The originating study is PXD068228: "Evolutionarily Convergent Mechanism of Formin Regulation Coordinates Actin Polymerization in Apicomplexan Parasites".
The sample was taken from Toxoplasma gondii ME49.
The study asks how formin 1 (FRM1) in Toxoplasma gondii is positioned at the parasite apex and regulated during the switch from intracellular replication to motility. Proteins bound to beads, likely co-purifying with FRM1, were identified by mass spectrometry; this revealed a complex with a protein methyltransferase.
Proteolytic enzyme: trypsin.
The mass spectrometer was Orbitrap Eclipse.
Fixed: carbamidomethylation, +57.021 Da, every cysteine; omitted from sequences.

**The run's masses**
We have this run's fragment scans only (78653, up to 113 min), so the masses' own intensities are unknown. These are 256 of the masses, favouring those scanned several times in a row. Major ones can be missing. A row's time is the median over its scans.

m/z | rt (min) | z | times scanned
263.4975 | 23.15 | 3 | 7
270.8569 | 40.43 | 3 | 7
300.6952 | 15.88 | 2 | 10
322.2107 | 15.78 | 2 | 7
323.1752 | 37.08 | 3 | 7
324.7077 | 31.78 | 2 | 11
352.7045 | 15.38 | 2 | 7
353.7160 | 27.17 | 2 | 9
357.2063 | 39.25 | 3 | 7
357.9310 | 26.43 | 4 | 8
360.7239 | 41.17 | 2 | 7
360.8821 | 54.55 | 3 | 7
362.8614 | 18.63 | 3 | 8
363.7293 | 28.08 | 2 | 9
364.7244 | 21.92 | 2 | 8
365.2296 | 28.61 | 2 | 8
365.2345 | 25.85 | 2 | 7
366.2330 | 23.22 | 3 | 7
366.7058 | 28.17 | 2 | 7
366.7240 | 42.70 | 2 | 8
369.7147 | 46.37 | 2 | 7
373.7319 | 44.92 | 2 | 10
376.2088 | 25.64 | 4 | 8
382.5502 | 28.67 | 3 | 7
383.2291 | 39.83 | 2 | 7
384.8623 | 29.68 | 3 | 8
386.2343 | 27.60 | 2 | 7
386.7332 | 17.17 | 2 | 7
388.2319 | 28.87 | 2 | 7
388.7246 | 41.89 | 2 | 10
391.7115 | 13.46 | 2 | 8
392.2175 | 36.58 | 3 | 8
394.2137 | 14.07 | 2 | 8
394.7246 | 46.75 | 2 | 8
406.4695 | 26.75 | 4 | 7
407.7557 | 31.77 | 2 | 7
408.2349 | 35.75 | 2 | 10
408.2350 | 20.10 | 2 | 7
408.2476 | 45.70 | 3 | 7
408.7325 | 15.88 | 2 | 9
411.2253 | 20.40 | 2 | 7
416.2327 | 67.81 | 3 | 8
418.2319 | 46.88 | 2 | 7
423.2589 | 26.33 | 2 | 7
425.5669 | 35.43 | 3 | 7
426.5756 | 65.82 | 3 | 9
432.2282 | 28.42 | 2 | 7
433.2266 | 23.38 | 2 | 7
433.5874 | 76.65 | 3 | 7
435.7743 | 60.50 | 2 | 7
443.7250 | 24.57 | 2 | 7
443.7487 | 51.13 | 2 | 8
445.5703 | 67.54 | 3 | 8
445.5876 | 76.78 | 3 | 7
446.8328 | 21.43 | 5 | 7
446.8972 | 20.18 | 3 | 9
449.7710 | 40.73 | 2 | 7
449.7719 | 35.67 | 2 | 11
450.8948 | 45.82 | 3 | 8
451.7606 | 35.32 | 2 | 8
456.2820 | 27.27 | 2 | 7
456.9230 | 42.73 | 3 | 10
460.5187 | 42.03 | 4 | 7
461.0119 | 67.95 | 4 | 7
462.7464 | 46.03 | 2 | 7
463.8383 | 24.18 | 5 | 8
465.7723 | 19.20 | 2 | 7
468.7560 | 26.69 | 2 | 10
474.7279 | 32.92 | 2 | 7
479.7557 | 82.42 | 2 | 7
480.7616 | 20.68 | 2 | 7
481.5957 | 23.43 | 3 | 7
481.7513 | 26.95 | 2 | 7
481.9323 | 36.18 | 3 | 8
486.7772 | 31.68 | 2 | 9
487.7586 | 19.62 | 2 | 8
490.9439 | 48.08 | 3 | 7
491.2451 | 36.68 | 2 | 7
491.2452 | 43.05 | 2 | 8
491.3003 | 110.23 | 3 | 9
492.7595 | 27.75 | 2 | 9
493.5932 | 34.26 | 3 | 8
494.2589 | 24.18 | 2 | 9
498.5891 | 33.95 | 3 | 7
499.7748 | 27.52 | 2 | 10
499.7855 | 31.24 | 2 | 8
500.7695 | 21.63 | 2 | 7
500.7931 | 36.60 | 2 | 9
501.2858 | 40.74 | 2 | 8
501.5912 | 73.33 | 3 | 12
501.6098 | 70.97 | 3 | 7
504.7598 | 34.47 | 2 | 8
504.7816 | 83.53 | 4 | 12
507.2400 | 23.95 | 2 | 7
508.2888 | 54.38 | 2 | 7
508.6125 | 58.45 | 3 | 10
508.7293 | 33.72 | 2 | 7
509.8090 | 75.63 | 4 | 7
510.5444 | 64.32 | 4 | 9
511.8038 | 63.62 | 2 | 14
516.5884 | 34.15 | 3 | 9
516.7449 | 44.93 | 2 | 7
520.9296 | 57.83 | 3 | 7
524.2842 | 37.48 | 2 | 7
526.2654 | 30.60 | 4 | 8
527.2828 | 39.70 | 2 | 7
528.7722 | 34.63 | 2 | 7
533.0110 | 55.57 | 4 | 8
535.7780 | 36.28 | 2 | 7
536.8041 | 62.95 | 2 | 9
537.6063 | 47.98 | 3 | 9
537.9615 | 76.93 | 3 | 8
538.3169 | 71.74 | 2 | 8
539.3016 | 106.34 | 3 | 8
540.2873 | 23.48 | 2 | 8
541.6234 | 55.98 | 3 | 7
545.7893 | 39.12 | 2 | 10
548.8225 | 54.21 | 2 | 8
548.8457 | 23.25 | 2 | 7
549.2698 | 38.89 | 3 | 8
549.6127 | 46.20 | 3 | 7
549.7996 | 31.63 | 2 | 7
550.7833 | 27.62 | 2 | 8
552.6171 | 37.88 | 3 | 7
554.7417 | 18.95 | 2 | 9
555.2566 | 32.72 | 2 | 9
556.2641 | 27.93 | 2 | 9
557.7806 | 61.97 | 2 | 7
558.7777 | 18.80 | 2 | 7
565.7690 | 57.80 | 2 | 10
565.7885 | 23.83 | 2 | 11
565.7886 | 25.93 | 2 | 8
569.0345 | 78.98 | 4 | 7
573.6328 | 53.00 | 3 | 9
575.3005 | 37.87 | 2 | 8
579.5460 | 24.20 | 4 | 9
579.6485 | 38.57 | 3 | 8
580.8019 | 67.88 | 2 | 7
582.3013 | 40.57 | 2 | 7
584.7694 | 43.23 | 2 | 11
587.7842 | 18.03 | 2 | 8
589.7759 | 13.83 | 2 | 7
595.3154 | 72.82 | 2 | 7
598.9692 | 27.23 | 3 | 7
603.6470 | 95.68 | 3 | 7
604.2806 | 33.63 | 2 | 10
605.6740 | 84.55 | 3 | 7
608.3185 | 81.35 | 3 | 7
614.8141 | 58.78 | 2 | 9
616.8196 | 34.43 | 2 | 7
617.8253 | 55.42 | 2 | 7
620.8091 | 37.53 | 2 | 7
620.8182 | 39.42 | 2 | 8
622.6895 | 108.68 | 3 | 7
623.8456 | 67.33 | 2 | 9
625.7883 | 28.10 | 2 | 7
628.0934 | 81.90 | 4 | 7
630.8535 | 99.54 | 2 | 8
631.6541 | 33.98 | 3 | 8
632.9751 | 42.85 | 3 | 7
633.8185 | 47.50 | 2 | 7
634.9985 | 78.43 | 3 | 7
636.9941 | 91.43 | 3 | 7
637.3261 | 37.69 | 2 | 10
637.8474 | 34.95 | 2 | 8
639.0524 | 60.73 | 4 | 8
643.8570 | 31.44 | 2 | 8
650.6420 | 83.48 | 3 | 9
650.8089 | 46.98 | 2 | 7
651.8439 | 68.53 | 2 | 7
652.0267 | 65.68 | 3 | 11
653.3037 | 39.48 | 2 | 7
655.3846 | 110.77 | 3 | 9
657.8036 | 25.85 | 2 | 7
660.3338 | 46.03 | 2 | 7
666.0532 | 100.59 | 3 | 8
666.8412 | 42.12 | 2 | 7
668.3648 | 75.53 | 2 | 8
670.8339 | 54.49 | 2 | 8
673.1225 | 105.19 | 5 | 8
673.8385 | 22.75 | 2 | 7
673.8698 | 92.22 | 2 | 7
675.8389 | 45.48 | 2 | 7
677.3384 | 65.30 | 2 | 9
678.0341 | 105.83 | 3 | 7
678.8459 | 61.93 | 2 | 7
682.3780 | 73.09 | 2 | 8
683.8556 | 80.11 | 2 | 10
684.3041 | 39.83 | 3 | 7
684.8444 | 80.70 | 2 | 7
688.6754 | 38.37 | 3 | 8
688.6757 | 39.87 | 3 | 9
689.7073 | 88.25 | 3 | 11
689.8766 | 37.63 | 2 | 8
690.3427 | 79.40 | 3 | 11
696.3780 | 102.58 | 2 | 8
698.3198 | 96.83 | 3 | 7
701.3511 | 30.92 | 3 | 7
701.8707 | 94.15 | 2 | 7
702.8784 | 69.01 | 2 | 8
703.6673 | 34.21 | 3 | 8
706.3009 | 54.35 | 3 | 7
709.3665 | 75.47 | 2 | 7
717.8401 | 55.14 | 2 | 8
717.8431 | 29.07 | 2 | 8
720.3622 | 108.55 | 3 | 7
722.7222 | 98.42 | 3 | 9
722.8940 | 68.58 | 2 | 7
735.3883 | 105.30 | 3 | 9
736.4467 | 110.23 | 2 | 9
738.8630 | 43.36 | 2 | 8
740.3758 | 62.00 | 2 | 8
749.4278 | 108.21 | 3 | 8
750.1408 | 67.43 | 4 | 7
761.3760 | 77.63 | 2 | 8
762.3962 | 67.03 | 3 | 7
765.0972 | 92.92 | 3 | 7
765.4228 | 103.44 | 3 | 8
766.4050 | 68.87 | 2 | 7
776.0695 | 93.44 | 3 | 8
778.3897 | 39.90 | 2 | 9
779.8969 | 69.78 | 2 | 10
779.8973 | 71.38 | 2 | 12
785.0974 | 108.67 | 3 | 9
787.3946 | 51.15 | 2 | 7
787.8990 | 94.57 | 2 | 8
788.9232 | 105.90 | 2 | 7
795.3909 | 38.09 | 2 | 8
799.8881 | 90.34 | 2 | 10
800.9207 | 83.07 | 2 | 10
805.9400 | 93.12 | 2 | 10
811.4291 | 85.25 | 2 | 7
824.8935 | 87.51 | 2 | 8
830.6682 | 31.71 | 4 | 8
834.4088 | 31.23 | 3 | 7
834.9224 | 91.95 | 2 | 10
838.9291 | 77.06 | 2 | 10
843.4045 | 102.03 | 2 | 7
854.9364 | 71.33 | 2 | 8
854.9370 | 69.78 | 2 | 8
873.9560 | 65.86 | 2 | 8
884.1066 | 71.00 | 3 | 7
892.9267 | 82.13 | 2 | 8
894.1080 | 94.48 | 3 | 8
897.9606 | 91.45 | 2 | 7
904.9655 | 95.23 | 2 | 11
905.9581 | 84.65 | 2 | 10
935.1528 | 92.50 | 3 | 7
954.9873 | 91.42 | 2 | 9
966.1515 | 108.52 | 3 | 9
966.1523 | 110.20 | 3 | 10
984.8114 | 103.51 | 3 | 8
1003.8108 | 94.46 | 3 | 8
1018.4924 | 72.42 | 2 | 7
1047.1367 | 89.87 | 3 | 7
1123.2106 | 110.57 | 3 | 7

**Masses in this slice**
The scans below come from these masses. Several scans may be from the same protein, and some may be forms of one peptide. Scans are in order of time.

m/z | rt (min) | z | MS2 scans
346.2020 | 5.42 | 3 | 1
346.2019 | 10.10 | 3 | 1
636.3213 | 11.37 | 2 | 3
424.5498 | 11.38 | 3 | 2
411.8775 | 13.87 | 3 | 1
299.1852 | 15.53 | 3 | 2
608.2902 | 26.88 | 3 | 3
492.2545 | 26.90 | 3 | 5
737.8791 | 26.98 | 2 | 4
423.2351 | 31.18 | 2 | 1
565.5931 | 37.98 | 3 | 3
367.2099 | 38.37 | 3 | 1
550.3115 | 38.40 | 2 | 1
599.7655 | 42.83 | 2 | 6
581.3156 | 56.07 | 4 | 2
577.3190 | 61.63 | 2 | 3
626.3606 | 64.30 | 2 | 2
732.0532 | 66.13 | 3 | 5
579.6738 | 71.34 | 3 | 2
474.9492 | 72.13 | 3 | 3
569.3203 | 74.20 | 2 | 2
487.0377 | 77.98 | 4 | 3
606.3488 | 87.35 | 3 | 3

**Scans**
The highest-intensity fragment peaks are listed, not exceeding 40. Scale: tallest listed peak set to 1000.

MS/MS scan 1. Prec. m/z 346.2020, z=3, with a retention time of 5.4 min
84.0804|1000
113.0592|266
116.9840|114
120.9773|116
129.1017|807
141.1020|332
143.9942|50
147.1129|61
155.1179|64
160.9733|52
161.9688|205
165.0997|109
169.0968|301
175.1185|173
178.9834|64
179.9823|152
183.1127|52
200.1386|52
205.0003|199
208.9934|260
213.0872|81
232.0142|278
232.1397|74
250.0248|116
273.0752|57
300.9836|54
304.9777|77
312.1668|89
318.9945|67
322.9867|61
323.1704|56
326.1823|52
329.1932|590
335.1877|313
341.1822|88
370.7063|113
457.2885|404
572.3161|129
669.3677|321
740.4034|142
Ions assigned:
175.1185	y1
232.1397	y2
329.1932	y3
165.0997	y3^2
457.2885	y4
572.3161	y5
669.3677	y6
335.1877	y6^2
740.4034	y7
370.7063	y7^2
200.1386	b2
312.1668	y3-17
326.1823	y6-18^2
183.1127	b2-17
341.1822	internal PDK
84.0804	imm. K-17
Peptide: KAPAPDKPGR
Confidence: 99%
Source protein: Ribosomal L1p/L10e family protein (TGRH88_053730, A0A7J6JZQ0)

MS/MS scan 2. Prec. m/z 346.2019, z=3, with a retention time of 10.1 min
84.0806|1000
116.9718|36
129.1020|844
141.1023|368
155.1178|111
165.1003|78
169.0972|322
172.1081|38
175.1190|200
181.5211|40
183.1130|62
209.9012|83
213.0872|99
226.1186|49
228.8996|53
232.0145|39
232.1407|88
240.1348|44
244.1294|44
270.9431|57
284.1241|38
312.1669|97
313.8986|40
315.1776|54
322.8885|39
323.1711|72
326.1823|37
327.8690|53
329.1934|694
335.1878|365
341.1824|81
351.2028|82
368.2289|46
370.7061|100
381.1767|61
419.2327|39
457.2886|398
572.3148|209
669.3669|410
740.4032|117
Same precursor as scan 1, but 5 min later. Recurring here: that scan's y3, y3^2, y4, y5, y6, y6^2, y7 and y7^2.
Ions assigned:
175.1190	y1
232.1407	y2
329.1934	y3
165.1003	y3^2
457.2886	y4
572.3148	y5
669.3669	y6
335.1878	y6^2
740.4032	y7
370.7061	y7^2
419.2327	y8^2
368.2289	b4
312.1669	y3-17
326.1823	y6-18^2
183.1130	b2-17
351.2028	b4-17
141.1023	internal AP-28
169.0972	internal AP
213.0872	internal PD
240.1348	internal APA
244.1294	internal DK
284.1241	internal APD
341.1824	internal PDK
381.1767	internal PAPD
84.0806	imm. K-17
Peptide: KAPAPDKPGR
Confidence: 99%
Source protein: Ribosomal L1p/L10e family protein (TGRH88_053730, A0A7J6JZQ0)

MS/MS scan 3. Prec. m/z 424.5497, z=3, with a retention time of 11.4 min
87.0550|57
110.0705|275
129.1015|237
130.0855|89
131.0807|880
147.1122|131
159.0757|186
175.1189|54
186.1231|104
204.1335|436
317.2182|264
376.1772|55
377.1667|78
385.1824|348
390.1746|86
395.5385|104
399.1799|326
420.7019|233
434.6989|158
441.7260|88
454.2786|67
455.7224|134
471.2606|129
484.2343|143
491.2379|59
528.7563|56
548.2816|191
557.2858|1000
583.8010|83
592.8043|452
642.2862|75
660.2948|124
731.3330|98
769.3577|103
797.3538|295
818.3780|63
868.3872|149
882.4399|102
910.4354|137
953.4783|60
Ions assigned:
147.1122	y1
204.1335	y2
317.2182	y3
454.2786	y4
471.2606	y8^2
557.2858	y10^2
592.8043	y11^2
395.5385	y11^3
159.0757	b2
818.3780	b8
129.1015	y1-18
130.0855	y1-17
186.1231	y2-18
548.2816	y10-18^2
583.8010	y11-18^2
131.0807	a2
110.0705	imm. H
Peptide: SAGDRETTHLGK
Confidence: 99%
Source protein: Ribosomal L1p/L10e family protein (TGRH88_053730, A0A7J6JZQ0)

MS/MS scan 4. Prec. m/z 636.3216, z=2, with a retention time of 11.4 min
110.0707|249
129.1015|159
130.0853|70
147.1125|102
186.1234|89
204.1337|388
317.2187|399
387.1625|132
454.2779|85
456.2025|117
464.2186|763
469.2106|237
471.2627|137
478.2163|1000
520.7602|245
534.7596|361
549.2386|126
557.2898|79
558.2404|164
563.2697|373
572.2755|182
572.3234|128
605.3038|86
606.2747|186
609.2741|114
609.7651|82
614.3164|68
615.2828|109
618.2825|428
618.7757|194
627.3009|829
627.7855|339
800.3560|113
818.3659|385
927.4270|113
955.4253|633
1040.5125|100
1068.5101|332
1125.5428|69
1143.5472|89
The same neutral mass as scan 3, in a different charge state and at about the same time. Recurring here: that scan's b8, y1, y2, y3, y4, y8^2 and y10^2.
Ions assigned:
147.1125	y1
204.1337	y2
317.2187	y3
454.2779	y4
471.2627	y8^2
557.2898	y10^2
818.3659	b8
955.4253	b9
478.2163	b9^2
1068.5101	b10
534.7596	b10^2
563.2697	b11^2
129.1015	y1-18
130.0853	y1-17
186.1234	y2-18
800.3560	b8-18
927.4270	a9
1040.5125	a10
110.0707	imm. H
Peptide: SAGDRETTHLGK
Confidence: 99%
Source protein: Ribosomal L1p/L10e family protein (TGRH88_053730, A0A7J6JZQ0)

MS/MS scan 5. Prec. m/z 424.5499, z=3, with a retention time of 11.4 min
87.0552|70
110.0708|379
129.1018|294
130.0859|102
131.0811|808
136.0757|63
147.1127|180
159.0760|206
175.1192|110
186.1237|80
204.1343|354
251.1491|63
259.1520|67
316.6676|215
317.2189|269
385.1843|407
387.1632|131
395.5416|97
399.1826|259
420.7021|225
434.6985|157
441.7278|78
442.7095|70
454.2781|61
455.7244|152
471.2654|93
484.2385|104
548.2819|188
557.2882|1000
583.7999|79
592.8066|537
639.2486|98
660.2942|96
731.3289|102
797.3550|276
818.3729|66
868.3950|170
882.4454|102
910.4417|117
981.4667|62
Same precursor as scan 3 and at about the same time. Recurring here: scan 3's y1, y2, y3, y4, y8^2, y10^2, y11^2 and y11^3.
Ions assigned:
147.1127	y1
204.1343	y2
317.2189	y3
454.2781	y4
471.2654	y8^2
557.2882	y10^2
592.8066	y11^2
395.5416	y11^3
159.0760	b2
818.3729	b8
129.1018	y1-18
130.0859	y1-17
186.1237	y2-18
548.2819	y10-18^2
583.7999	y11-18^2
131.0811	a2
251.1491	internal HL
110.0708	imm. H
Peptide: SAGDRETTHLGK
Confidence: 99%
Source protein: Ribosomal L1p/L10e family protein (TGRH88_053730, A0A7J6JZQ0)

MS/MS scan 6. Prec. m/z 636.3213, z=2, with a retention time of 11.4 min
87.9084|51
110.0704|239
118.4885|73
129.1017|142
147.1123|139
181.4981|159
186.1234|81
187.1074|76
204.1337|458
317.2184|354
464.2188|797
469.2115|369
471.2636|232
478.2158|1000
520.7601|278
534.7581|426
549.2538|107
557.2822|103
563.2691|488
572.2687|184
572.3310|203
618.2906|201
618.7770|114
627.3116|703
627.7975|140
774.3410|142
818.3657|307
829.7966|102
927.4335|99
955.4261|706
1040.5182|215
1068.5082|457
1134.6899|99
The same neutral mass as scan 5, in a different charge state and at about the same time. Recurring here: that scan's b8, y1, y2, y3, y8^2 and y10^2.
Ions assigned:
147.1123	y1
204.1337	y2
317.2184	y3
471.2636	y8^2
557.2822	y10^2
818.3657	b8
955.4261	b9
478.2158	b9^2
1068.5082	b10
534.7581	b10^2
563.2691	b11^2
129.1017	y1-18
186.1234	y2-18
187.1074	y2-17
469.2115	b5-18
927.4335	a9
1040.5182	a10
627.3116	parent-18^2
110.0704	imm. H
Peptide: SAGDRETTHLGK
Confidence: 99%
Source protein: Ribosomal L1p/L10e family protein (TGRH88_053730, A0A7J6JZQ0)

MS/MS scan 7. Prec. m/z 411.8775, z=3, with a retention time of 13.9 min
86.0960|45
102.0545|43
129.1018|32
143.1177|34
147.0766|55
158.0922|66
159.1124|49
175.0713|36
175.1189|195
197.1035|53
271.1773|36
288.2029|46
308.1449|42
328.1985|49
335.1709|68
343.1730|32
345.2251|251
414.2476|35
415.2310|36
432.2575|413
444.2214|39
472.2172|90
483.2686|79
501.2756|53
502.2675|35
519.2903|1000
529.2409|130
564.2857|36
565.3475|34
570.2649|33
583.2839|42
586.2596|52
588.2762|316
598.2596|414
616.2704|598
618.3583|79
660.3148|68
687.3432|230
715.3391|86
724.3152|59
Ions assigned:
175.1189	y1
288.2029	y2
345.2251	y3
432.2575	y4
519.2903	y5
618.3583	y6
343.1730	b3
472.2172	b4
529.2409	b5
616.2704	b6
715.3391	b7
158.0922	y1-17
271.1773	y2-17
328.1985	y3-17
414.2476	y4-18
415.2310	y4-17
501.2756	y5-18
502.2675	y5-17
197.1035	b2-17
598.2596	b6-18
444.2214	a4
588.2762	a6
687.3432	a7
147.0766	internal SS-28
175.0713	internal SS
86.0960	imm. L/I
102.0545	imm. E
Peptide: GREEGSVSSGLR
Confidence: 99%
Source protein: Ribosomal L1p/L10e family protein (TGRH88_053730, A0A7J6JZQ0)

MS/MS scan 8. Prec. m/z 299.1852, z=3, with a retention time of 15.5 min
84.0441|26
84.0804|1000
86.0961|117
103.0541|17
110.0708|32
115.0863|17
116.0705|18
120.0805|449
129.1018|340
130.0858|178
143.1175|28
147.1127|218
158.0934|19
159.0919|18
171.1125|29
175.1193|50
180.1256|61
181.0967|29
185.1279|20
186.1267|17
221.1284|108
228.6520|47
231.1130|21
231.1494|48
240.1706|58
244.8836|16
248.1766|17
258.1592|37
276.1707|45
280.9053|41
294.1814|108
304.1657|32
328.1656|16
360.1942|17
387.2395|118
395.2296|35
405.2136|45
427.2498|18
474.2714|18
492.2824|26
Ions assigned:
147.1127	y1
294.1814	y2
395.2296	y3
492.2824	y4
129.1018	b2^2
130.0858	y1-17
276.1707	y2-18
474.2714	y4-18
240.1706	b2-17
387.2395	b3-17
84.0804	imm. K-17
120.0805	imm. F
Peptide: KKFPTFK
Confidence: 99%
Source protein: Ribosomal L1p/L10e family protein (TGRH88_053730, A0A7J6JZQ0)

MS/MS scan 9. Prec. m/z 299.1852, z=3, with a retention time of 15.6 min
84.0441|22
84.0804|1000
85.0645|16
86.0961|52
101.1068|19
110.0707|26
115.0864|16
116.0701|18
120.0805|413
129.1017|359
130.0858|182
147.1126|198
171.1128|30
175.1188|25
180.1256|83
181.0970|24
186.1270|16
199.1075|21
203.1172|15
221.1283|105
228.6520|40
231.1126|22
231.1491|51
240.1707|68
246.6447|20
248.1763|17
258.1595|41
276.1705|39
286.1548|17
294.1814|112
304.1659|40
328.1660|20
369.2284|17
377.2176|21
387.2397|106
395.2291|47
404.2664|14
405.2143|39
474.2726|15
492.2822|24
Same precursor as scan 8 and at about the same time. The peaks in common include scan 8's b2^2, y1, y2, y3 and y4.
Ions assigned:
147.1126	y1
294.1814	y2
395.2291	y3
492.2822	y4
246.6447	y4^2
129.1017	b2^2
404.2664	b3
130.0858	y1-17
276.1705	y2-18
377.2176	y3-18
474.2726	y4-18
240.1707	b2-17
387.2397	b3-17
101.1068	a1
171.1128	internal PT-28
181.0970	internal PT-18
199.1075	internal PT
84.0804	imm. K-17
120.0805	imm. F
Peptide: KKFPTFK
Confidence: 99%
Source protein: Ribosomal L1p/L10e family protein (TGRH88_053730, A0A7J6JZQ0)

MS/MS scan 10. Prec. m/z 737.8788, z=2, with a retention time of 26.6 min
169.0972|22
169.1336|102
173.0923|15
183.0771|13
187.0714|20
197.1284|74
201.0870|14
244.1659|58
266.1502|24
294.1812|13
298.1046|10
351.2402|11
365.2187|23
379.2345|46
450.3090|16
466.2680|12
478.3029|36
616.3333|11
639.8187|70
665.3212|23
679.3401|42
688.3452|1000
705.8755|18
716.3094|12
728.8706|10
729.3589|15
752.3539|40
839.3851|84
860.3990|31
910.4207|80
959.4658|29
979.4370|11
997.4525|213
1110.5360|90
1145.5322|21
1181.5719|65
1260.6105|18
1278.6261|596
Ions assigned:
665.3212	y7
752.3539	y8
839.3851	y9
910.4207	y10
997.4525	y11
1110.5360	y12
1181.5719	y13
1278.6261	y14
639.8187	y14^2
688.3452	y15^2
197.1284	b2
294.1812	b3
365.2187	b4
478.3029	b5
979.4370	y11-18
1260.6105	y14-18
679.3401	y15-18^2
169.1336	a2
450.3090	a5
728.8706	parent-18^2
729.3589	parent-17^2
169.0972	internal PA
266.1502	internal PPA
379.2345	internal PPAL
466.2680	internal PPALS
Peptide: VPPALSASSSASASSR
Confidence: 99%
Source protein: Ribosomal L1p/L10e family protein (TGRH88_053730, A0A7J6JZQ0)
Probably mixed in: EAEGEVDETGVDPK [z=2] - b2 201.0870, y2 244.1659, y6 616.3333, y8 860.3990, y9 959.4658, y11 1145.5322

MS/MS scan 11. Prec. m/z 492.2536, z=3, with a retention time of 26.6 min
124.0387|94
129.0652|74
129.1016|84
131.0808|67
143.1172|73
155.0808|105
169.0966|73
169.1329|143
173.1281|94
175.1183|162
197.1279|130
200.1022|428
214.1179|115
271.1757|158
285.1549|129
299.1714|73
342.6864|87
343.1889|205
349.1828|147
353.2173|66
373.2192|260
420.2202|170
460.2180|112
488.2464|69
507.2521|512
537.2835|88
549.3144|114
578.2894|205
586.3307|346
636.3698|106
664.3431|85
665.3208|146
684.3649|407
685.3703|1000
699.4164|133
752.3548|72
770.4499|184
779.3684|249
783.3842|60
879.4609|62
Same neutral mass as scan 10, in a different charge state and at about the same time. Recurring here: that scan's b2, y7 and y8.
Ions assigned:
175.1183	y1
349.1828	y3
420.2202	y4
507.2521	y5
578.2894	y6
665.3208	y7
752.3548	y8
197.1279	b2
636.3698	b7
879.4609	b10-18
169.1329	a2
Peptide: VPPALSASSSASASSR
Confidence: 99%
Source protein: Ribosomal L1p/L10e family protein (TGRH88_053730, A0A7J6JZQ0)
Probably mixed in: GAAVPVDPTR [z=2] - b2 129.0652, b3 200.1022, b4 299.1714, y3 373.2192, y4 488.2464, y6 684.3649

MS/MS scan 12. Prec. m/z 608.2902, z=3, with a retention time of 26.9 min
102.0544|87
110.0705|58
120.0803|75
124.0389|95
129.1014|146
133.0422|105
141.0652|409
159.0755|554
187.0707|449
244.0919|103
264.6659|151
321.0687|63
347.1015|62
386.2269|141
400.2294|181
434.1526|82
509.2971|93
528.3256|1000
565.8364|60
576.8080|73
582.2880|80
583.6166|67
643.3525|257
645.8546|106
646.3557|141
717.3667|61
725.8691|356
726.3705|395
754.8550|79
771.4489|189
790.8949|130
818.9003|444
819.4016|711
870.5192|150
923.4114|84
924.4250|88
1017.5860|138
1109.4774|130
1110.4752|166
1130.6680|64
Ions assigned:
528.3256	y4
264.6659	y4^2
643.3525	y5
771.4489	y6
386.2269	y6^2
870.5192	y7
1017.5860	y8
509.2971	y8^2
1130.6680	y9
565.8364	y9^2
645.8546	y10^2
725.8691	y11^2
818.9003	y13^2
187.0707	b2
244.0919	b3
129.1014	y1-18
159.0755	a2
321.0687	internal CC
347.1015	internal GEC
434.1526	internal CCL
102.0544	imm. E
120.0803	imm. F
133.0422	imm. C(cam)
646.3557	y10^2 iso1
726.3705	y11^2 iso1
819.4016	y13^2 iso1
Peptide: GEGECCLFVKDPQRK
Confidence: 99%
Source protein: Ribosomal L1p/L10e family protein (TGRH88_053730, A0A7J6JZQ0)

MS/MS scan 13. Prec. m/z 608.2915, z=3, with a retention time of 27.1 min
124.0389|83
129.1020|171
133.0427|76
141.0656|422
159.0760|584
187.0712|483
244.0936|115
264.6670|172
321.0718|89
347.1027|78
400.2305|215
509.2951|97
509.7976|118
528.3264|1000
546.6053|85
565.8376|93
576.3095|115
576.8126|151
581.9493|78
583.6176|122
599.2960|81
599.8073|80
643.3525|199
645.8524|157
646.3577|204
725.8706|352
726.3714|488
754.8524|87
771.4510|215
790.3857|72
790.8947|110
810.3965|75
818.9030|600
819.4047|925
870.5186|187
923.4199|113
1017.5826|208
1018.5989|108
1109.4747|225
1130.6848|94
Same precursor as scan 12 and at about the same time. Recurring here: that scan's y7, y8, y8^2, y9, y9^2, y10^2, y11^2 and y13^2.
Ions assigned:
528.3264	y4
264.6670	y4^2
643.3525	y5
771.4510	y6
870.5186	y7
1017.5826	y8
509.2951	y8^2
1130.6848	y9
565.8376	y9^2
645.8524	y10^2
725.8706	y11^2
790.3857	y12^2
818.9030	y13^2
187.0712	b2
244.0936	b3
129.1020	y1-18
810.3965	y13-17^2
159.0760	a2
321.0718	internal CC
347.1027	internal GEC
133.0427	imm. C(cam)
509.7976	y8^2 iso1
646.3577	y10^2 iso1
726.3714	y11^2 iso1
819.4047	y13^2 iso1
Peptide: GEGECCLFVKDPQRK
Confidence: 99%
Source protein: Ribosomal L1p/L10e family protein (TGRH88_053730, A0A7J6JZQ0)

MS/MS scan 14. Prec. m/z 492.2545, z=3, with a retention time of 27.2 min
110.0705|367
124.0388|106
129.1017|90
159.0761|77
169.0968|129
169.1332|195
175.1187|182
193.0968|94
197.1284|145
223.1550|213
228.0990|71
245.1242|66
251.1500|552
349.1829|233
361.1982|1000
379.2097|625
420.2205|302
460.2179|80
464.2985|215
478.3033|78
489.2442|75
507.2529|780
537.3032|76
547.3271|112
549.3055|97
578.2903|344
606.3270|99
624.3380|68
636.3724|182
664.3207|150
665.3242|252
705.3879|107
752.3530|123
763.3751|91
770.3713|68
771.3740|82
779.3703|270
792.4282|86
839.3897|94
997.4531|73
The same neutral mass as scan 10, in a different charge state. The peaks in common include scan 10's b2, b5, y7, y8, y9 and y11.
Ions assigned:
175.1187	y1
349.1829	y3
420.2205	y4
507.2529	y5
578.2903	y6
665.3242	y7
752.3530	y8
839.3897	y9
997.4531	y11
197.1284	b2
478.3033	b5
636.3724	b7
245.1242	y2-17
489.2442	y5-18
547.3271	b6-18
705.3879	b8-18
792.4282	b9-18
169.1332	a2
159.0761	internal SA
169.0968	internal PA
537.3032	internal PPALSA
Peptide: VPPALSASSSASASSR
Confidence: 99%
Source protein: Ribosomal L1p/L10e family protein (TGRH88_053730, A0A7J6JZQ0)

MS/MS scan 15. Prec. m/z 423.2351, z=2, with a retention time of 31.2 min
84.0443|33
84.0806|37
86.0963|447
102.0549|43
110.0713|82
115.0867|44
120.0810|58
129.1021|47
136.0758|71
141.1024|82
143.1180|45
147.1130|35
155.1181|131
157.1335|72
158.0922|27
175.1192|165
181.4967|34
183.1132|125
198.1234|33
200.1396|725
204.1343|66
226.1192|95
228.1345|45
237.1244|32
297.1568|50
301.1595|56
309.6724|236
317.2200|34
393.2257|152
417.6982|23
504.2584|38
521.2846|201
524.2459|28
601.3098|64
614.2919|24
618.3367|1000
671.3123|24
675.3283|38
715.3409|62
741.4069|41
Ions assigned:
175.1192	y1
393.2257	y3
521.2846	y4
618.3367	y5
309.6724	y5^2
228.1345	b2
158.0922	y1-17
504.2584	y4-17
601.3098	y5-17
301.1595	y5-17^2
200.1396	a2
198.1234	internal PQ-28
226.1192	internal PQ
297.1568	internal PQA
84.0443	imm. Q-17
86.0963	imm. L/I
120.0810	imm. F
Peptide: NIPQAFR
Confidence: 99%
Source protein: Ribosomal L1p/L10e family protein (TGRH88_053730, A0A7J6JZQ0)

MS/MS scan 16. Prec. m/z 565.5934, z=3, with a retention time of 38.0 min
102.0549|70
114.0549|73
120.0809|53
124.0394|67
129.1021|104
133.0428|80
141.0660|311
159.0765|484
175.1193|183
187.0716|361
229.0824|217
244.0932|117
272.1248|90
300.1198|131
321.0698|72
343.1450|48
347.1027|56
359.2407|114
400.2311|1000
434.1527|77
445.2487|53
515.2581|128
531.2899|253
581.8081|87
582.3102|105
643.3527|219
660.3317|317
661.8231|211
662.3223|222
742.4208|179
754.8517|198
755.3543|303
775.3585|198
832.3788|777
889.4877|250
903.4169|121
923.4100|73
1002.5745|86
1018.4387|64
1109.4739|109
Relative to scan 12, the neutral mass is about 128.09 Da lighter. Shared peaks include scan 12's b2 and b3. Moved by the same mass: scan 12's y4 to 400.2311 (y3 here), y5 to 515.2581 (y4 here), y6 to 643.3527 (y5 here), y7 to 742.4208 (y6 here), y8 to 889.4877 (y7 here).
Ions assigned:
175.1193	y1
400.2311	y3
515.2581	y4
643.3527	y5
742.4208	y6
889.4877	y7
445.2487	y7^2
1002.5745	y8
581.8081	y9^2
661.8231	y10^2
754.8517	y12^2
187.0716	b2
244.0932	b3
159.0765	a2
321.0698	internal CC
347.1027	internal GEC
434.1527	internal CCL
102.0549	imm. E
120.0809	imm. F
133.0428	imm. C(cam)
582.3102	y9^2 iso1
662.3223	y10^2 iso1
755.3543	y12^2 iso1
Peptide: GEGECCLFVKDPQR
Confidence: 99%
Source protein: Ribosomal L1p/L10e family protein (TGRH88_053730, A0A7J6JZQ0)

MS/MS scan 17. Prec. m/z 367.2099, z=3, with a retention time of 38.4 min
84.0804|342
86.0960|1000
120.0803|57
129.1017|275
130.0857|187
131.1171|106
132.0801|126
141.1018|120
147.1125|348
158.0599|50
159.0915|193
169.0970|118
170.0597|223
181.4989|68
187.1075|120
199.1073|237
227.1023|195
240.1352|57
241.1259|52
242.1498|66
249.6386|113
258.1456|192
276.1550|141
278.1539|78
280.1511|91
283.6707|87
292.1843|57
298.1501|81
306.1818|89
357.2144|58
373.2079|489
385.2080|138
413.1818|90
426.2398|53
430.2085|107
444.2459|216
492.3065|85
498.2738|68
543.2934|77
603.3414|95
Ions assigned:
147.1125	y1
276.1550	y2
373.2079	y3
187.1075	y3^2
444.2459	y4
430.2085	b3
543.2934	b4
129.1017	y1-18
130.0857	y1-17
258.1456	y2-18
413.1818	b3-17
141.1018	internal AP-28
169.0970	internal AP
199.1073	internal PE-28
227.1023	internal PE
357.2144	internal KDL
84.0804	imm. K-17
86.0960	imm. L/I
159.0915	imm. W
Peptide: WKDLIAPEK
Confidence: 99%
Source protein: Ribosomal L1p/L10e family protein (TGRH88_053730, A0A7J6JZQ0)

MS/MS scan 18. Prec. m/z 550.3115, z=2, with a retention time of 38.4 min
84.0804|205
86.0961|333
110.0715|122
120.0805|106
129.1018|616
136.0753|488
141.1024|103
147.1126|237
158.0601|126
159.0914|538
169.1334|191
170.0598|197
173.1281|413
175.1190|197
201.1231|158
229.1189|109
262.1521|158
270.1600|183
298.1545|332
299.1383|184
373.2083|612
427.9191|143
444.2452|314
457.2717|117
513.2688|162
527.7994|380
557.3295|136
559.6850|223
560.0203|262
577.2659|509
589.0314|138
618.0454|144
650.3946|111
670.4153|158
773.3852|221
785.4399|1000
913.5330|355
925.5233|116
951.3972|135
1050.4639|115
The same neutral mass as scan 17, at another charge and at about the same time. Shared peaks include scan 17's y1, y3 and y4.
Ions assigned:
147.1126	y1
373.2083	y3
444.2452	y4
557.3295	y5
670.4153	y6
785.4399	y7
913.5330	y8
457.2717	y8^2
129.1018	y1-18
270.1600	y5-18^2
298.1545	b2-17
201.1231	internal DL-28
229.1189	internal DL
84.0804	imm. K-17
86.0961	imm. L/I
159.0914	imm. W
Peptide: WKDLIAPEK
Confidence: 99%
Source protein: Ribosomal L1p/L10e family protein (TGRH88_053730, A0A7J6JZQ0)

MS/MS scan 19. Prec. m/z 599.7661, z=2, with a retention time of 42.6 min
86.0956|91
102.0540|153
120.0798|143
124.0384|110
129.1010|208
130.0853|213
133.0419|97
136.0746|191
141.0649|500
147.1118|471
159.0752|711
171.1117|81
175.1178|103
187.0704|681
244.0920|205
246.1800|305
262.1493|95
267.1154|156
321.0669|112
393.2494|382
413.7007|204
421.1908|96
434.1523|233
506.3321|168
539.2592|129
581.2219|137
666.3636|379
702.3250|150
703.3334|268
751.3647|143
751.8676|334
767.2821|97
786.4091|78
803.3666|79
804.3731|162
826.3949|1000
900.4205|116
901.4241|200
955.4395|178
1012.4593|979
Compared with scan 16, the neutral mass is about 496.24 Da lighter. Recurring here: that scan's b2 and b3. Moved by the same mass, divided by the ion's charge: scan 16's y5 to 147.1118 (y1 here), y6 to 246.1800 (y2 here), y7 to 393.2494 (y3 here), y8 to 506.3321 (y4 here), y10^2 to 413.7007 (y6^2 here).
Ions assigned:
147.1118	y1
246.1800	y2
393.2494	y3
506.3321	y4
666.3636	y5
826.3949	y6
413.7007	y6^2
955.4395	y7
1012.4593	y8
187.0704	b2
244.0920	b3
129.1010	y1-18
130.0853	y1-17
159.0752	a2
321.0669	internal CC
421.1908	internal CLF
434.1523	internal CCL
581.2219	internal CCLF
86.0956	imm. L/I
102.0540	imm. E
120.0798	imm. F
133.0419	imm. C(cam)
Peptide: GEGECCLFVK
Confidence: 99%
Source protein: Ribosomal L1p/L10e family protein (TGRH88_053730, A0A7J6JZQ0)
Probably mixed in: VM[+15.9949]KEYEVPTYGYGSR [z=3] - y1 175.1178, y2 262.1493, y5 539.2592, y6 702.3250, y7 803.3666, y8 900.4205

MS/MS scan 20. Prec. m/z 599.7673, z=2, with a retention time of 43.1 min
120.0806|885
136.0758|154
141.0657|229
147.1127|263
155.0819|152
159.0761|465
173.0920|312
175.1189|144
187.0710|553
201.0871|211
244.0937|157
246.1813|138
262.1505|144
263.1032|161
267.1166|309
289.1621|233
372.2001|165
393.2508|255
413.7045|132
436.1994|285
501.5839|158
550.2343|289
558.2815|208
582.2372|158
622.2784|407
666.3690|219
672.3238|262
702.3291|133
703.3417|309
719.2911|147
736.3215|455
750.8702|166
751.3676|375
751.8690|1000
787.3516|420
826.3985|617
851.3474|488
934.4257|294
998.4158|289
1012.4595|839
Same precursor as scan 19 and at about the same time. The peaks in common include that scan's b3, y1, y2, y3, y5, y6, y6^2 and y8.
Ions assigned:
147.1127	y1
246.1813	y2
393.2508	y3
666.3690	y5
826.3985	y6
413.7045	y6^2
1012.4595	y8
187.0710	b2
244.0937	b3
159.0761	a2
120.0806	imm. F
Peptide: GEGECCLFVK
Confidence: 99%
Source protein: Ribosomal L1p/L10e family protein (TGRH88_053730, A0A7J6JZQ0)
Probably mixed in: EAFDNWM[+15.9949]NR [z=2] - y1 175.1189, b2 201.0871, y2 289.1621, y3 436.1994, y4 622.2784, y5 736.3215, y6 851.3474, y7 998.4158

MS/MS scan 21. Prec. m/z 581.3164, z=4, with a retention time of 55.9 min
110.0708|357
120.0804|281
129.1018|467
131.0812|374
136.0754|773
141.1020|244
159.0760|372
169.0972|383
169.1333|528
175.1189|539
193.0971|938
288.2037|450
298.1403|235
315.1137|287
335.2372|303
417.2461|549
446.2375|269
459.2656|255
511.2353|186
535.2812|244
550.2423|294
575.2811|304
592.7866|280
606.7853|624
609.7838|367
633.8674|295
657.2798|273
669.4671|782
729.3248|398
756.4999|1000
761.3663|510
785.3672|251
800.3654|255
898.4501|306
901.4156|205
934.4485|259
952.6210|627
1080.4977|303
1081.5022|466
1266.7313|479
Ions assigned:
669.4671	y6
335.2372	y6^2
756.4999	y7
952.6210	y9
1266.7313	y12
633.8674	y12^2
159.0760	b2
129.1018	y1-18
131.0812	a2
298.1403	internal PAE
315.1137	internal PGC
511.2353	internal PGCPV
Peptide: ASPAETEEKIPGCPVSPALLKK
Confidence: 60%
Source protein: Ribosomal L1p/L10e family protein (TGRH88_053730, A0A7J6JZQ0), if the peptide is right

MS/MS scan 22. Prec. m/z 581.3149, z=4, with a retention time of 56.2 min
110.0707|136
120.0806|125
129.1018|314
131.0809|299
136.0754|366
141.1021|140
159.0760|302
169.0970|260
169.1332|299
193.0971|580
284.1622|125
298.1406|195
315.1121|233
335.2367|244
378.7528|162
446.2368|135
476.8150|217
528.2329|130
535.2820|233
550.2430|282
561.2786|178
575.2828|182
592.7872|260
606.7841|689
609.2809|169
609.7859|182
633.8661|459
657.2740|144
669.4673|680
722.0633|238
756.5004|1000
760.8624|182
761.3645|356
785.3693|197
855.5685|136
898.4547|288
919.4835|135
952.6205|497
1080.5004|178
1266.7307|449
Ions assigned:
669.4673	y6
335.2367	y6^2
756.5004	y7
378.7528	y7^2
855.5685	y8
952.6205	y9
476.8150	y9^2
1266.7307	y12
633.8661	y12^2
722.0633	y20^3
159.0760	b2
129.1018	y1-18
131.0809	a2
141.1021	internal PA-28
169.0970	internal PA
284.1622	internal PVS
298.1406	internal PAE
315.1121	internal PGC
528.2329	internal PAETE
657.2740	internal PAETEE
Peptide: ASPAETEEKIPGCPVSPALLKK
Confidence: 90%
Source protein: Ribosomal L1p/L10e family protein (TGRH88_053730, A0A7J6JZQ0)

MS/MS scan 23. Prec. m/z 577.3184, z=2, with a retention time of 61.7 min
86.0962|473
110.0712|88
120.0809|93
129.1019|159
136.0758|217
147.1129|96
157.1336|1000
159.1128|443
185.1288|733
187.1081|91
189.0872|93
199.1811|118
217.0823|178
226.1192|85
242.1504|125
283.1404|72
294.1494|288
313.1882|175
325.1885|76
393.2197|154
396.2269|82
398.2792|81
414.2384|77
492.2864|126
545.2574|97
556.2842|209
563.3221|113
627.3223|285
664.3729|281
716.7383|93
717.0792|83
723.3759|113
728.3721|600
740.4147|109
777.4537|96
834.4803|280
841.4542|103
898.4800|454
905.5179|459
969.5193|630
Ions assigned:
147.1129	y1
294.1494	y2
393.2197	y3
556.2842	y4
627.3223	y5
728.3721	y6
841.4542	y7
898.4800	y8
969.5193	y9
185.1288	b2
313.1882	b4
129.1019	y1-18
492.2864	y4-64
563.3221	y5-64
664.3729	y6-64
777.4537	y7-64
834.4803	y8-64
905.5179	y9-64
157.1336	a2
242.1504	internal LAG
86.0962	imm. L/I
136.0758	imm. Y
Peptide: ALAGLTAYVM[+15.9949]K
Confidence: 99%
Source protein: Ribosomal L1p/L10e family protein (TGRH88_053730, A0A7J6JZQ0)

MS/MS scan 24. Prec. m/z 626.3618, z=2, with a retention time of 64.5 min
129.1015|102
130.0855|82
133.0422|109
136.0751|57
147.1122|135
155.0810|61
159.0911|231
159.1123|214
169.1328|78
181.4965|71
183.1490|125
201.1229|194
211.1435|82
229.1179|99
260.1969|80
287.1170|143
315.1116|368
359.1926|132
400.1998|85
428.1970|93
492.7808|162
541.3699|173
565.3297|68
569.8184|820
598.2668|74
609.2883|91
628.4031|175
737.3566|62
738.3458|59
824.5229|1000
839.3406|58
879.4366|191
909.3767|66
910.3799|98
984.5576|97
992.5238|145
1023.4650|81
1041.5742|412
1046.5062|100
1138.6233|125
Ions assigned:
147.1122	y1
260.1969	y2
541.3699	y5
628.4031	y6
824.5229	y8
984.5576	y9
492.7808	y9^2
1041.5742	y10
1138.6233	y11
569.8184	y11^2
211.1435	b2
428.1970	b4
879.4366	b9
992.5238	b10
129.1015	y1-18
130.0855	y1-17
183.1490	a2
400.1998	a4
155.0810	internal PG
315.1116	internal PGC
565.3297	internal PVSPAL
598.2668	internal PGCPVS
133.0422	imm. C(cam)
Peptide: IPGCPVSPALLK
Confidence: 99%
Source protein: Ribosomal L1p/L10e family protein (TGRH88_053730, A0A7J6JZQ0)

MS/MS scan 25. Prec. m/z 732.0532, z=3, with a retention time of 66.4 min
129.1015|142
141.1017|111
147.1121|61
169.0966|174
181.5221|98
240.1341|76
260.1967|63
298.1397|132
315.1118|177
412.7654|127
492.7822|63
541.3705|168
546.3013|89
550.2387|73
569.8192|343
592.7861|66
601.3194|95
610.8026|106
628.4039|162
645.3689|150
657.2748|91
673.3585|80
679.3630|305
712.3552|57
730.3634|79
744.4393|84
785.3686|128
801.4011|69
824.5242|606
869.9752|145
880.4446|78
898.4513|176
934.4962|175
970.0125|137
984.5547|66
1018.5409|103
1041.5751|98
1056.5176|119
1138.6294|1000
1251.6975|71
Relative to scan 22, the neutral mass is about 128.09 Da lighter. Shifted by that mass, divided by the ion's charge: that scan's y6 to 541.3705 (y5 here), y7 to 628.4039 (y6 here), y9 to 824.5242 (y8 here), y9^2 to 412.7654 (y8^2 here), y12 to 1138.6294 (y11 here).
Ions assigned:
147.1121	y1
260.1967	y2
541.3705	y5
628.4039	y6
824.5242	y8
412.7654	y8^2
984.5547	y9
492.7822	y9^2
1041.5751	y10
1138.6294	y11
569.8192	y11^2
869.9752	y16^2
934.4962	y17^2
970.0125	y18^2
1018.5409	y19^2
679.3630	y19^3
1056.5176	b10
129.1015	y1-18
141.1017	internal PA-28
169.0966	internal PA
298.1397	internal PAE
315.1118	internal PGC
657.2748	internal PAETEE
Peptide: ASPAETEEKIPGCPVSPALLK
Confidence: 99%
Source protein: Ribosomal L1p/L10e family protein (TGRH88_053730, A0A7J6JZQ0)

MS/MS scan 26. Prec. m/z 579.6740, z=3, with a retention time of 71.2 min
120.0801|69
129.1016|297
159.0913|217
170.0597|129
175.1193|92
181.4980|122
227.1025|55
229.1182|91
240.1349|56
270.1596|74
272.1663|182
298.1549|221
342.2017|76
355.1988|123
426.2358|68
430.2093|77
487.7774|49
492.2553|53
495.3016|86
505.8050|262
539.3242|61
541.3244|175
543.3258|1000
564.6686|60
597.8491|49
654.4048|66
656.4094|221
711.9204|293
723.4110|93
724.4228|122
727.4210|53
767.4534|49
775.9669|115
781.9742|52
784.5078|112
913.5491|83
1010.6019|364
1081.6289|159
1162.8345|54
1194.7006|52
Compared with scan 18, this peptide measures about 637.39 Da heavier. Moved by the same mass, divided by the ion's charge: scan 18's y1 to 784.5078 (y7 here), y3 to 1010.6019 (y9 here), y4 to 1081.6289 (y10 here), y8^2 to 775.9669 (y14^2 here).
Ions assigned:
175.1193	y1
543.3258	y5
272.1663	y5^2
656.4094	y6
784.5078	y7
913.5491	y8
1010.6019	y9
505.8050	y9^2
1081.6289	y10
541.3244	y10^2
654.4048	y12^2
711.9204	y13^2
775.9669	y14^2
430.2093	b3
727.4210	b6
1194.7006	b10
597.8491	b10^2
767.4534	y14-17^2
298.1549	b2-17
227.1025	internal PE
229.1182	internal DL
342.2017	internal DLI
355.1988	internal PEK
426.2358	internal APEK
159.0913	imm. W
Peptide: WKDLIAPEKLPGLTR
Confidence: 99%
Source protein: Ribosomal L1p/L10e family protein (TGRH88_053730, A0A7J6JZQ0)

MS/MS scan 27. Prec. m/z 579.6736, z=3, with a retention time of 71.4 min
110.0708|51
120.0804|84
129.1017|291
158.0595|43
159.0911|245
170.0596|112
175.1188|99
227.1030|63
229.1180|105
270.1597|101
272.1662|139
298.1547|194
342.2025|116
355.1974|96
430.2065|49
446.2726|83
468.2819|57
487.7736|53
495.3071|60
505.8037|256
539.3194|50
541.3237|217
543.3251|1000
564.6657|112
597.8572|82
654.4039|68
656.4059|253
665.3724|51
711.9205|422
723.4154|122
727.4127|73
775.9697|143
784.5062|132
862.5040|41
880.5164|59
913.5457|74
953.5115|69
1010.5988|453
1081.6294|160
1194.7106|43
The same precursor as scan 26 and at about the same time. Shared peaks include that scan's y8, y9, y9^2, y10, y10^2, y12^2, y13^2 and y14^2.
Ions assigned:
175.1188	y1
446.2726	y4
543.3251	y5
272.1662	y5^2
656.4059	y6
784.5062	y7
913.5457	y8
1010.5988	y9
505.8037	y9^2
1081.6294	y10
541.3237	y10^2
654.4039	y12^2
711.9205	y13^2
775.9697	y14^2
430.2065	b3
727.4127	b6
953.5115	b8
298.1547	b2-17
227.1030	internal PE
229.1180	internal DL
342.2025	internal DLI
355.1974	internal PEK
468.2819	internal PEKL
159.0911	imm. W
Peptide: WKDLIAPEKLPGLTR
Confidence: 99%
Source protein: Ribosomal L1p/L10e family protein (TGRH88_053730, A0A7J6JZQ0)

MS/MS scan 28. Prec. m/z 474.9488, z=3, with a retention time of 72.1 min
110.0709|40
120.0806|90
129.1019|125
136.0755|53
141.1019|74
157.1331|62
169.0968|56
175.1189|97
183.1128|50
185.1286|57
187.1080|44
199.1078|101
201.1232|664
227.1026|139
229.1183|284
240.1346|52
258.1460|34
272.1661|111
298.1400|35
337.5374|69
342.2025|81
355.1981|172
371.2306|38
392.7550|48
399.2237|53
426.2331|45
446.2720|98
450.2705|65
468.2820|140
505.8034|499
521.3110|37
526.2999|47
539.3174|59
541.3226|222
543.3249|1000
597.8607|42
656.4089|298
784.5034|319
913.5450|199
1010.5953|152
Compared with scan 27, the neutral mass is about 314.17 Da lighter. Shared peaks include that scan's y5, y5^2, y6, y7, y8, y9, y9^2 and y10^2.
Ions assigned:
175.1189	y1
446.2720	y4
543.3249	y5
272.1661	y5^2
656.4089	y6
784.5034	y7
392.7550	y7^2
913.5450	y8
1010.5953	y9
505.8034	y9^2
541.3226	y10^2
597.8607	y11^2
229.1183	b2
342.2025	b3
526.2999	y5-17
201.1232	a2
141.1019	internal AP-28
157.1331	internal IA-28
169.0968	internal AP
185.1286	internal IA
199.1078	internal PE-28
227.1026	internal PE
240.1346	internal EK-18
258.1460	internal EK
298.1400	internal APE
355.1981	internal PEK
371.2306	internal EKL
426.2331	internal APEK
468.2820	internal PEKL
Peptide: DLIAPEKLPGLTR
Confidence: 99%
Source protein: Ribosomal L1p/L10e family protein (TGRH88_053730, A0A7J6JZQ0)

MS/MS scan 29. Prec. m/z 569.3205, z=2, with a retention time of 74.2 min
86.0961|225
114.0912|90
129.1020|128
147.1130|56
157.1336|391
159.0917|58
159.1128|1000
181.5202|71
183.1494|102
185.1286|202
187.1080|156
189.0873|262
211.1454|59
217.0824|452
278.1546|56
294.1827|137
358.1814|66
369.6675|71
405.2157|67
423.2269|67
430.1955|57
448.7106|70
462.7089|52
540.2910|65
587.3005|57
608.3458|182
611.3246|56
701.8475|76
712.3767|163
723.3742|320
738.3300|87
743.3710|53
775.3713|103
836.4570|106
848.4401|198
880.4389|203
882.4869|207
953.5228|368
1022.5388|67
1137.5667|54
Against scan 23, the neutral mass is about 16.00 Da lighter. Shared peaks include scan 23's b2 and y1. Shifted by that mass: that scan's y2 to 278.1546, y4 to 540.2910, y5 to 611.3246, y6 to 712.3767, y8 to 882.4869.
Ions assigned:
147.1130	y1
278.1546	y2
540.2910	y4
611.3246	y5
712.3767	y6
882.4869	y8
953.5228	y9
185.1286	b2
129.1020	y1-18
157.1336	a2
86.0961	imm. L/I
Peptide: ALAGLTAYVMK
Confidence: 99%
Source protein: Ribosomal L1p/L10e family protein (TGRH88_053730, A0A7J6JZQ0)

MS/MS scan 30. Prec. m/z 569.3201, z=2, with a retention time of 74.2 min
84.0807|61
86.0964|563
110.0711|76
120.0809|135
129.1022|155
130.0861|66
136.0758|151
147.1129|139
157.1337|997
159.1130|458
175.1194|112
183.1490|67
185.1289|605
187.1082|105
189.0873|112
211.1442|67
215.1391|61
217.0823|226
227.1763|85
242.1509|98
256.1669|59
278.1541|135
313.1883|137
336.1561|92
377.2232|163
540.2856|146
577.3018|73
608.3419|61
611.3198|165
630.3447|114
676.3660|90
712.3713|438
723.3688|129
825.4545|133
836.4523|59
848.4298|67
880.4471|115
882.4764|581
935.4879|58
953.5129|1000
The same precursor as scan 29 and at about the same time. Shared peaks include scan 29's b2, y1, y2, y4, y5, y6, y8 and y9.
Ions assigned:
147.1129	y1
278.1541	y2
377.2232	y3
540.2856	y4
611.3198	y5
712.3713	y6
825.4545	y7
882.4764	y8
953.5129	y9
185.1289	b2
256.1669	b3
313.1883	b4
129.1022	y1-18
130.0861	y1-17
157.1337	a2
215.1391	internal LT
242.1509	internal LAG
336.1561	internal TAY
84.0807	imm. K-17
86.0964	imm. L/I
136.0758	imm. Y
Peptide: ALAGLTAYVMK
Confidence: 99%
Source protein: Ribosomal L1p/L10e family protein (TGRH88_053730, A0A7J6JZQ0)

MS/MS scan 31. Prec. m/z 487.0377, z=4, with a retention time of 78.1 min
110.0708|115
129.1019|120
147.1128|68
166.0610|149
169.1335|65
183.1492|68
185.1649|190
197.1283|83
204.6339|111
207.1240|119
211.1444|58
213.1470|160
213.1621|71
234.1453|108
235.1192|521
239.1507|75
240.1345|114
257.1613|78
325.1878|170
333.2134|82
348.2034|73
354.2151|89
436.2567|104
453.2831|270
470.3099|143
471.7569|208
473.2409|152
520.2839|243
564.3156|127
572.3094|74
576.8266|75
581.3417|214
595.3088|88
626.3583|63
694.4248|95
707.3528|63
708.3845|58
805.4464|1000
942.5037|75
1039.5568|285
Ions assigned:
147.1128	y1
234.1453	y2
333.2134	y3
595.3088	y5
805.4464	y7
942.5037	y8
471.7569	y8^2
1039.5568	y9
520.2839	y9^2
576.8266	y10^2
626.3583	y11^2
257.1613	b2
354.2151	b3
453.2831	b4
581.3417	b5
694.4248	b6
129.1019	y1-18
239.1507	b2-18
240.1345	b2-17
436.2567	b4-17
564.3156	b5-17
169.1335	internal PV-28
183.1492	internal LP-28
185.1649	internal IV-28
197.1283	internal PV
207.1240	internal PH-28
211.1444	internal LP
213.1621	internal IV
235.1192	internal PH
325.1878	internal QPV
348.2034	internal LPH
473.2409	internal PLFD
572.3094	internal PLFDV
707.3528	internal PHPLFD
110.0708	imm. H
Peptide: KQPVQIVLPHPLFDVSK
Confidence: 99%
Source protein: Ribosomal L1p/L10e family protein (TGRH88_053730, A0A7J6JZQ0)

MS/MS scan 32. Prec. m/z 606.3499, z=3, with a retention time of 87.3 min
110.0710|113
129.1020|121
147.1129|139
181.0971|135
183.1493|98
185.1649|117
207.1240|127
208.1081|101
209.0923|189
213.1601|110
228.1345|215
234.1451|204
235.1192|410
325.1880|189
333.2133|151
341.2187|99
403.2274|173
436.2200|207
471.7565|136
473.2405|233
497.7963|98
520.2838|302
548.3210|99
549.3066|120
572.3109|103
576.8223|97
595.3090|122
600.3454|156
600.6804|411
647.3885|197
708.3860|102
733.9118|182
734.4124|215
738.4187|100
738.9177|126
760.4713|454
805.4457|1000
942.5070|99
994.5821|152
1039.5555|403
Against scan 31, this peptide measures about 128.09 Da lighter. Recurring here: that scan's y3, y5, y7, y8, y8^2, y9, y9^2 and y10^2. Shifted by that mass: that scan's b4 to 325.1880 (b3 here).
Ions assigned:
147.1129	y1
234.1451	y2
333.2133	y3
595.3090	y5
708.3860	y6
805.4457	y7
403.2274	y7^2
942.5070	y8
471.7565	y8^2
1039.5555	y9
520.2838	y9^2
576.8223	y10^2
325.1880	b3
129.1020	y1-18
738.4187	y13-17^2
208.1081	b2-18
209.0923	b2-17
436.2200	b4-17
548.3210	b5-18
549.3066	b5-17
647.3885	b6-18
760.4713	b7-18
994.5821	b9-18
497.7963	b9-18^2
733.9118	b13-18^2
734.4124	b13-17^2
600.3454	parent-18^3
600.6804	parent-17^3
185.1649	internal IV-28
207.1240	internal PH-28
213.1601	internal IV
228.1345	internal VQ
235.1192	internal PH
341.2187	internal VQI
473.2405	internal PLFD
572.3109	internal PLFDV
110.0710	imm. H
738.9177	y13-17^2 iso1
Peptide: QPVQIVLPHPLFDVSK
Confidence: 99%
Source protein: Ribosomal L1p/L10e family protein (TGRH88_053730, A0A7J6JZQ0)

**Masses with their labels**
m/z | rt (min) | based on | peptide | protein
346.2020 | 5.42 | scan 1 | KAPAPDKPGR | Ribosomal L1p/L10e family protein (A0A7J6JZQ0)
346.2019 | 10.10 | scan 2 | KAPAPDKPGR | Ribosomal L1p/L10e family protein (A0A7J6JZQ0)
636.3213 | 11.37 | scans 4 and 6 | SAGDRETTHLGK | Ribosomal L1p/L10e family protein (A0A7J6JZQ0)
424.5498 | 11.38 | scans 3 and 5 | SAGDRETTHLGK | Ribosomal L1p/L10e family protein (A0A7J6JZQ0)
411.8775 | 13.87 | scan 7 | GREEGSVSSGLR | Ribosomal L1p/L10e family protein (A0A7J6JZQ0)
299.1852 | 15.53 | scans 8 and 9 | KKFPTFK | Ribosomal L1p/L10e family protein (A0A7J6JZQ0)
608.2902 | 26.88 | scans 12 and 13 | GEGECCLFVKDPQRK | Ribosomal L1p/L10e family protein (A0A7J6JZQ0)
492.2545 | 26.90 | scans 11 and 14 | VPPALSASSSASASSR | Ribosomal L1p/L10e family protein (A0A7J6JZQ0)
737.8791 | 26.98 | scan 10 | VPPALSASSSASASSR | Ribosomal L1p/L10e family protein (A0A7J6JZQ0)
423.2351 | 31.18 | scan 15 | NIPQAFR | Ribosomal L1p/L10e family protein (A0A7J6JZQ0)
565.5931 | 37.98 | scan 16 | GEGECCLFVKDPQR | Ribosomal L1p/L10e family protein (A0A7J6JZQ0)
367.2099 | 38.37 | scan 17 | WKDLIAPEK | Ribosomal L1p/L10e family protein (A0A7J6JZQ0)
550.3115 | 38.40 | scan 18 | WKDLIAPEK | Ribosomal L1p/L10e family protein (A0A7J6JZQ0)
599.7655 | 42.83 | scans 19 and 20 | GEGECCLFVK | Ribosomal L1p/L10e family protein (A0A7J6JZQ0)
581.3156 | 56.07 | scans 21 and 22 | ASPAETEEKIPGCPVSPALLKK | Ribosomal L1p/L10e family protein (A0A7J6JZQ0)
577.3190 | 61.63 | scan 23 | ALAGLTAYVM[+15.9949]K | Ribosomal L1p/L10e family protein (A0A7J6JZQ0)
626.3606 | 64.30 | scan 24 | IPGCPVSPALLK | Ribosomal L1p/L10e family protein (A0A7J6JZQ0)
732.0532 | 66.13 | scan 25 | ASPAETEEKIPGCPVSPALLK | Ribosomal L1p/L10e family protein (A0A7J6JZQ0)
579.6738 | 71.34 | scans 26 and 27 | WKDLIAPEKLPGLTR | Ribosomal L1p/L10e family protein (A0A7J6JZQ0)
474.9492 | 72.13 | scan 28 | DLIAPEKLPGLTR | Ribosomal L1p/L10e family protein (A0A7J6JZQ0)
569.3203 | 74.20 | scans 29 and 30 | ALAGLTAYVMK | Ribosomal L1p/L10e family protein (A0A7J6JZQ0)
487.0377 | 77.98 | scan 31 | KQPVQIVLPHPLFDVSK | Ribosomal L1p/L10e family protein (A0A7J6JZQ0)
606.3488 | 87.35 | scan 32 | QPVQIVLPHPLFDVSK | Ribosomal L1p/L10e family protein (A0A7J6JZQ0)

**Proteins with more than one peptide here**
- Scans 1, 2, 3, 4, 5, 6, 7, 8, 9, 10, 11, 12, 13, 14, 15, 16, 17, 18, 19, 20, 22, 23, 24, 25, 26, 27, 28, 29, 30, 31 and 32: 18 peptides of Ribosomal L1p/L10e family protein (TGRH88_053730, A0A7J6JZQ0). These scans cover residues 16-27, 44-69, 73-84, 94-126, 153-206 and 215-221 of its 469 residues. Scan 21 may belong here too.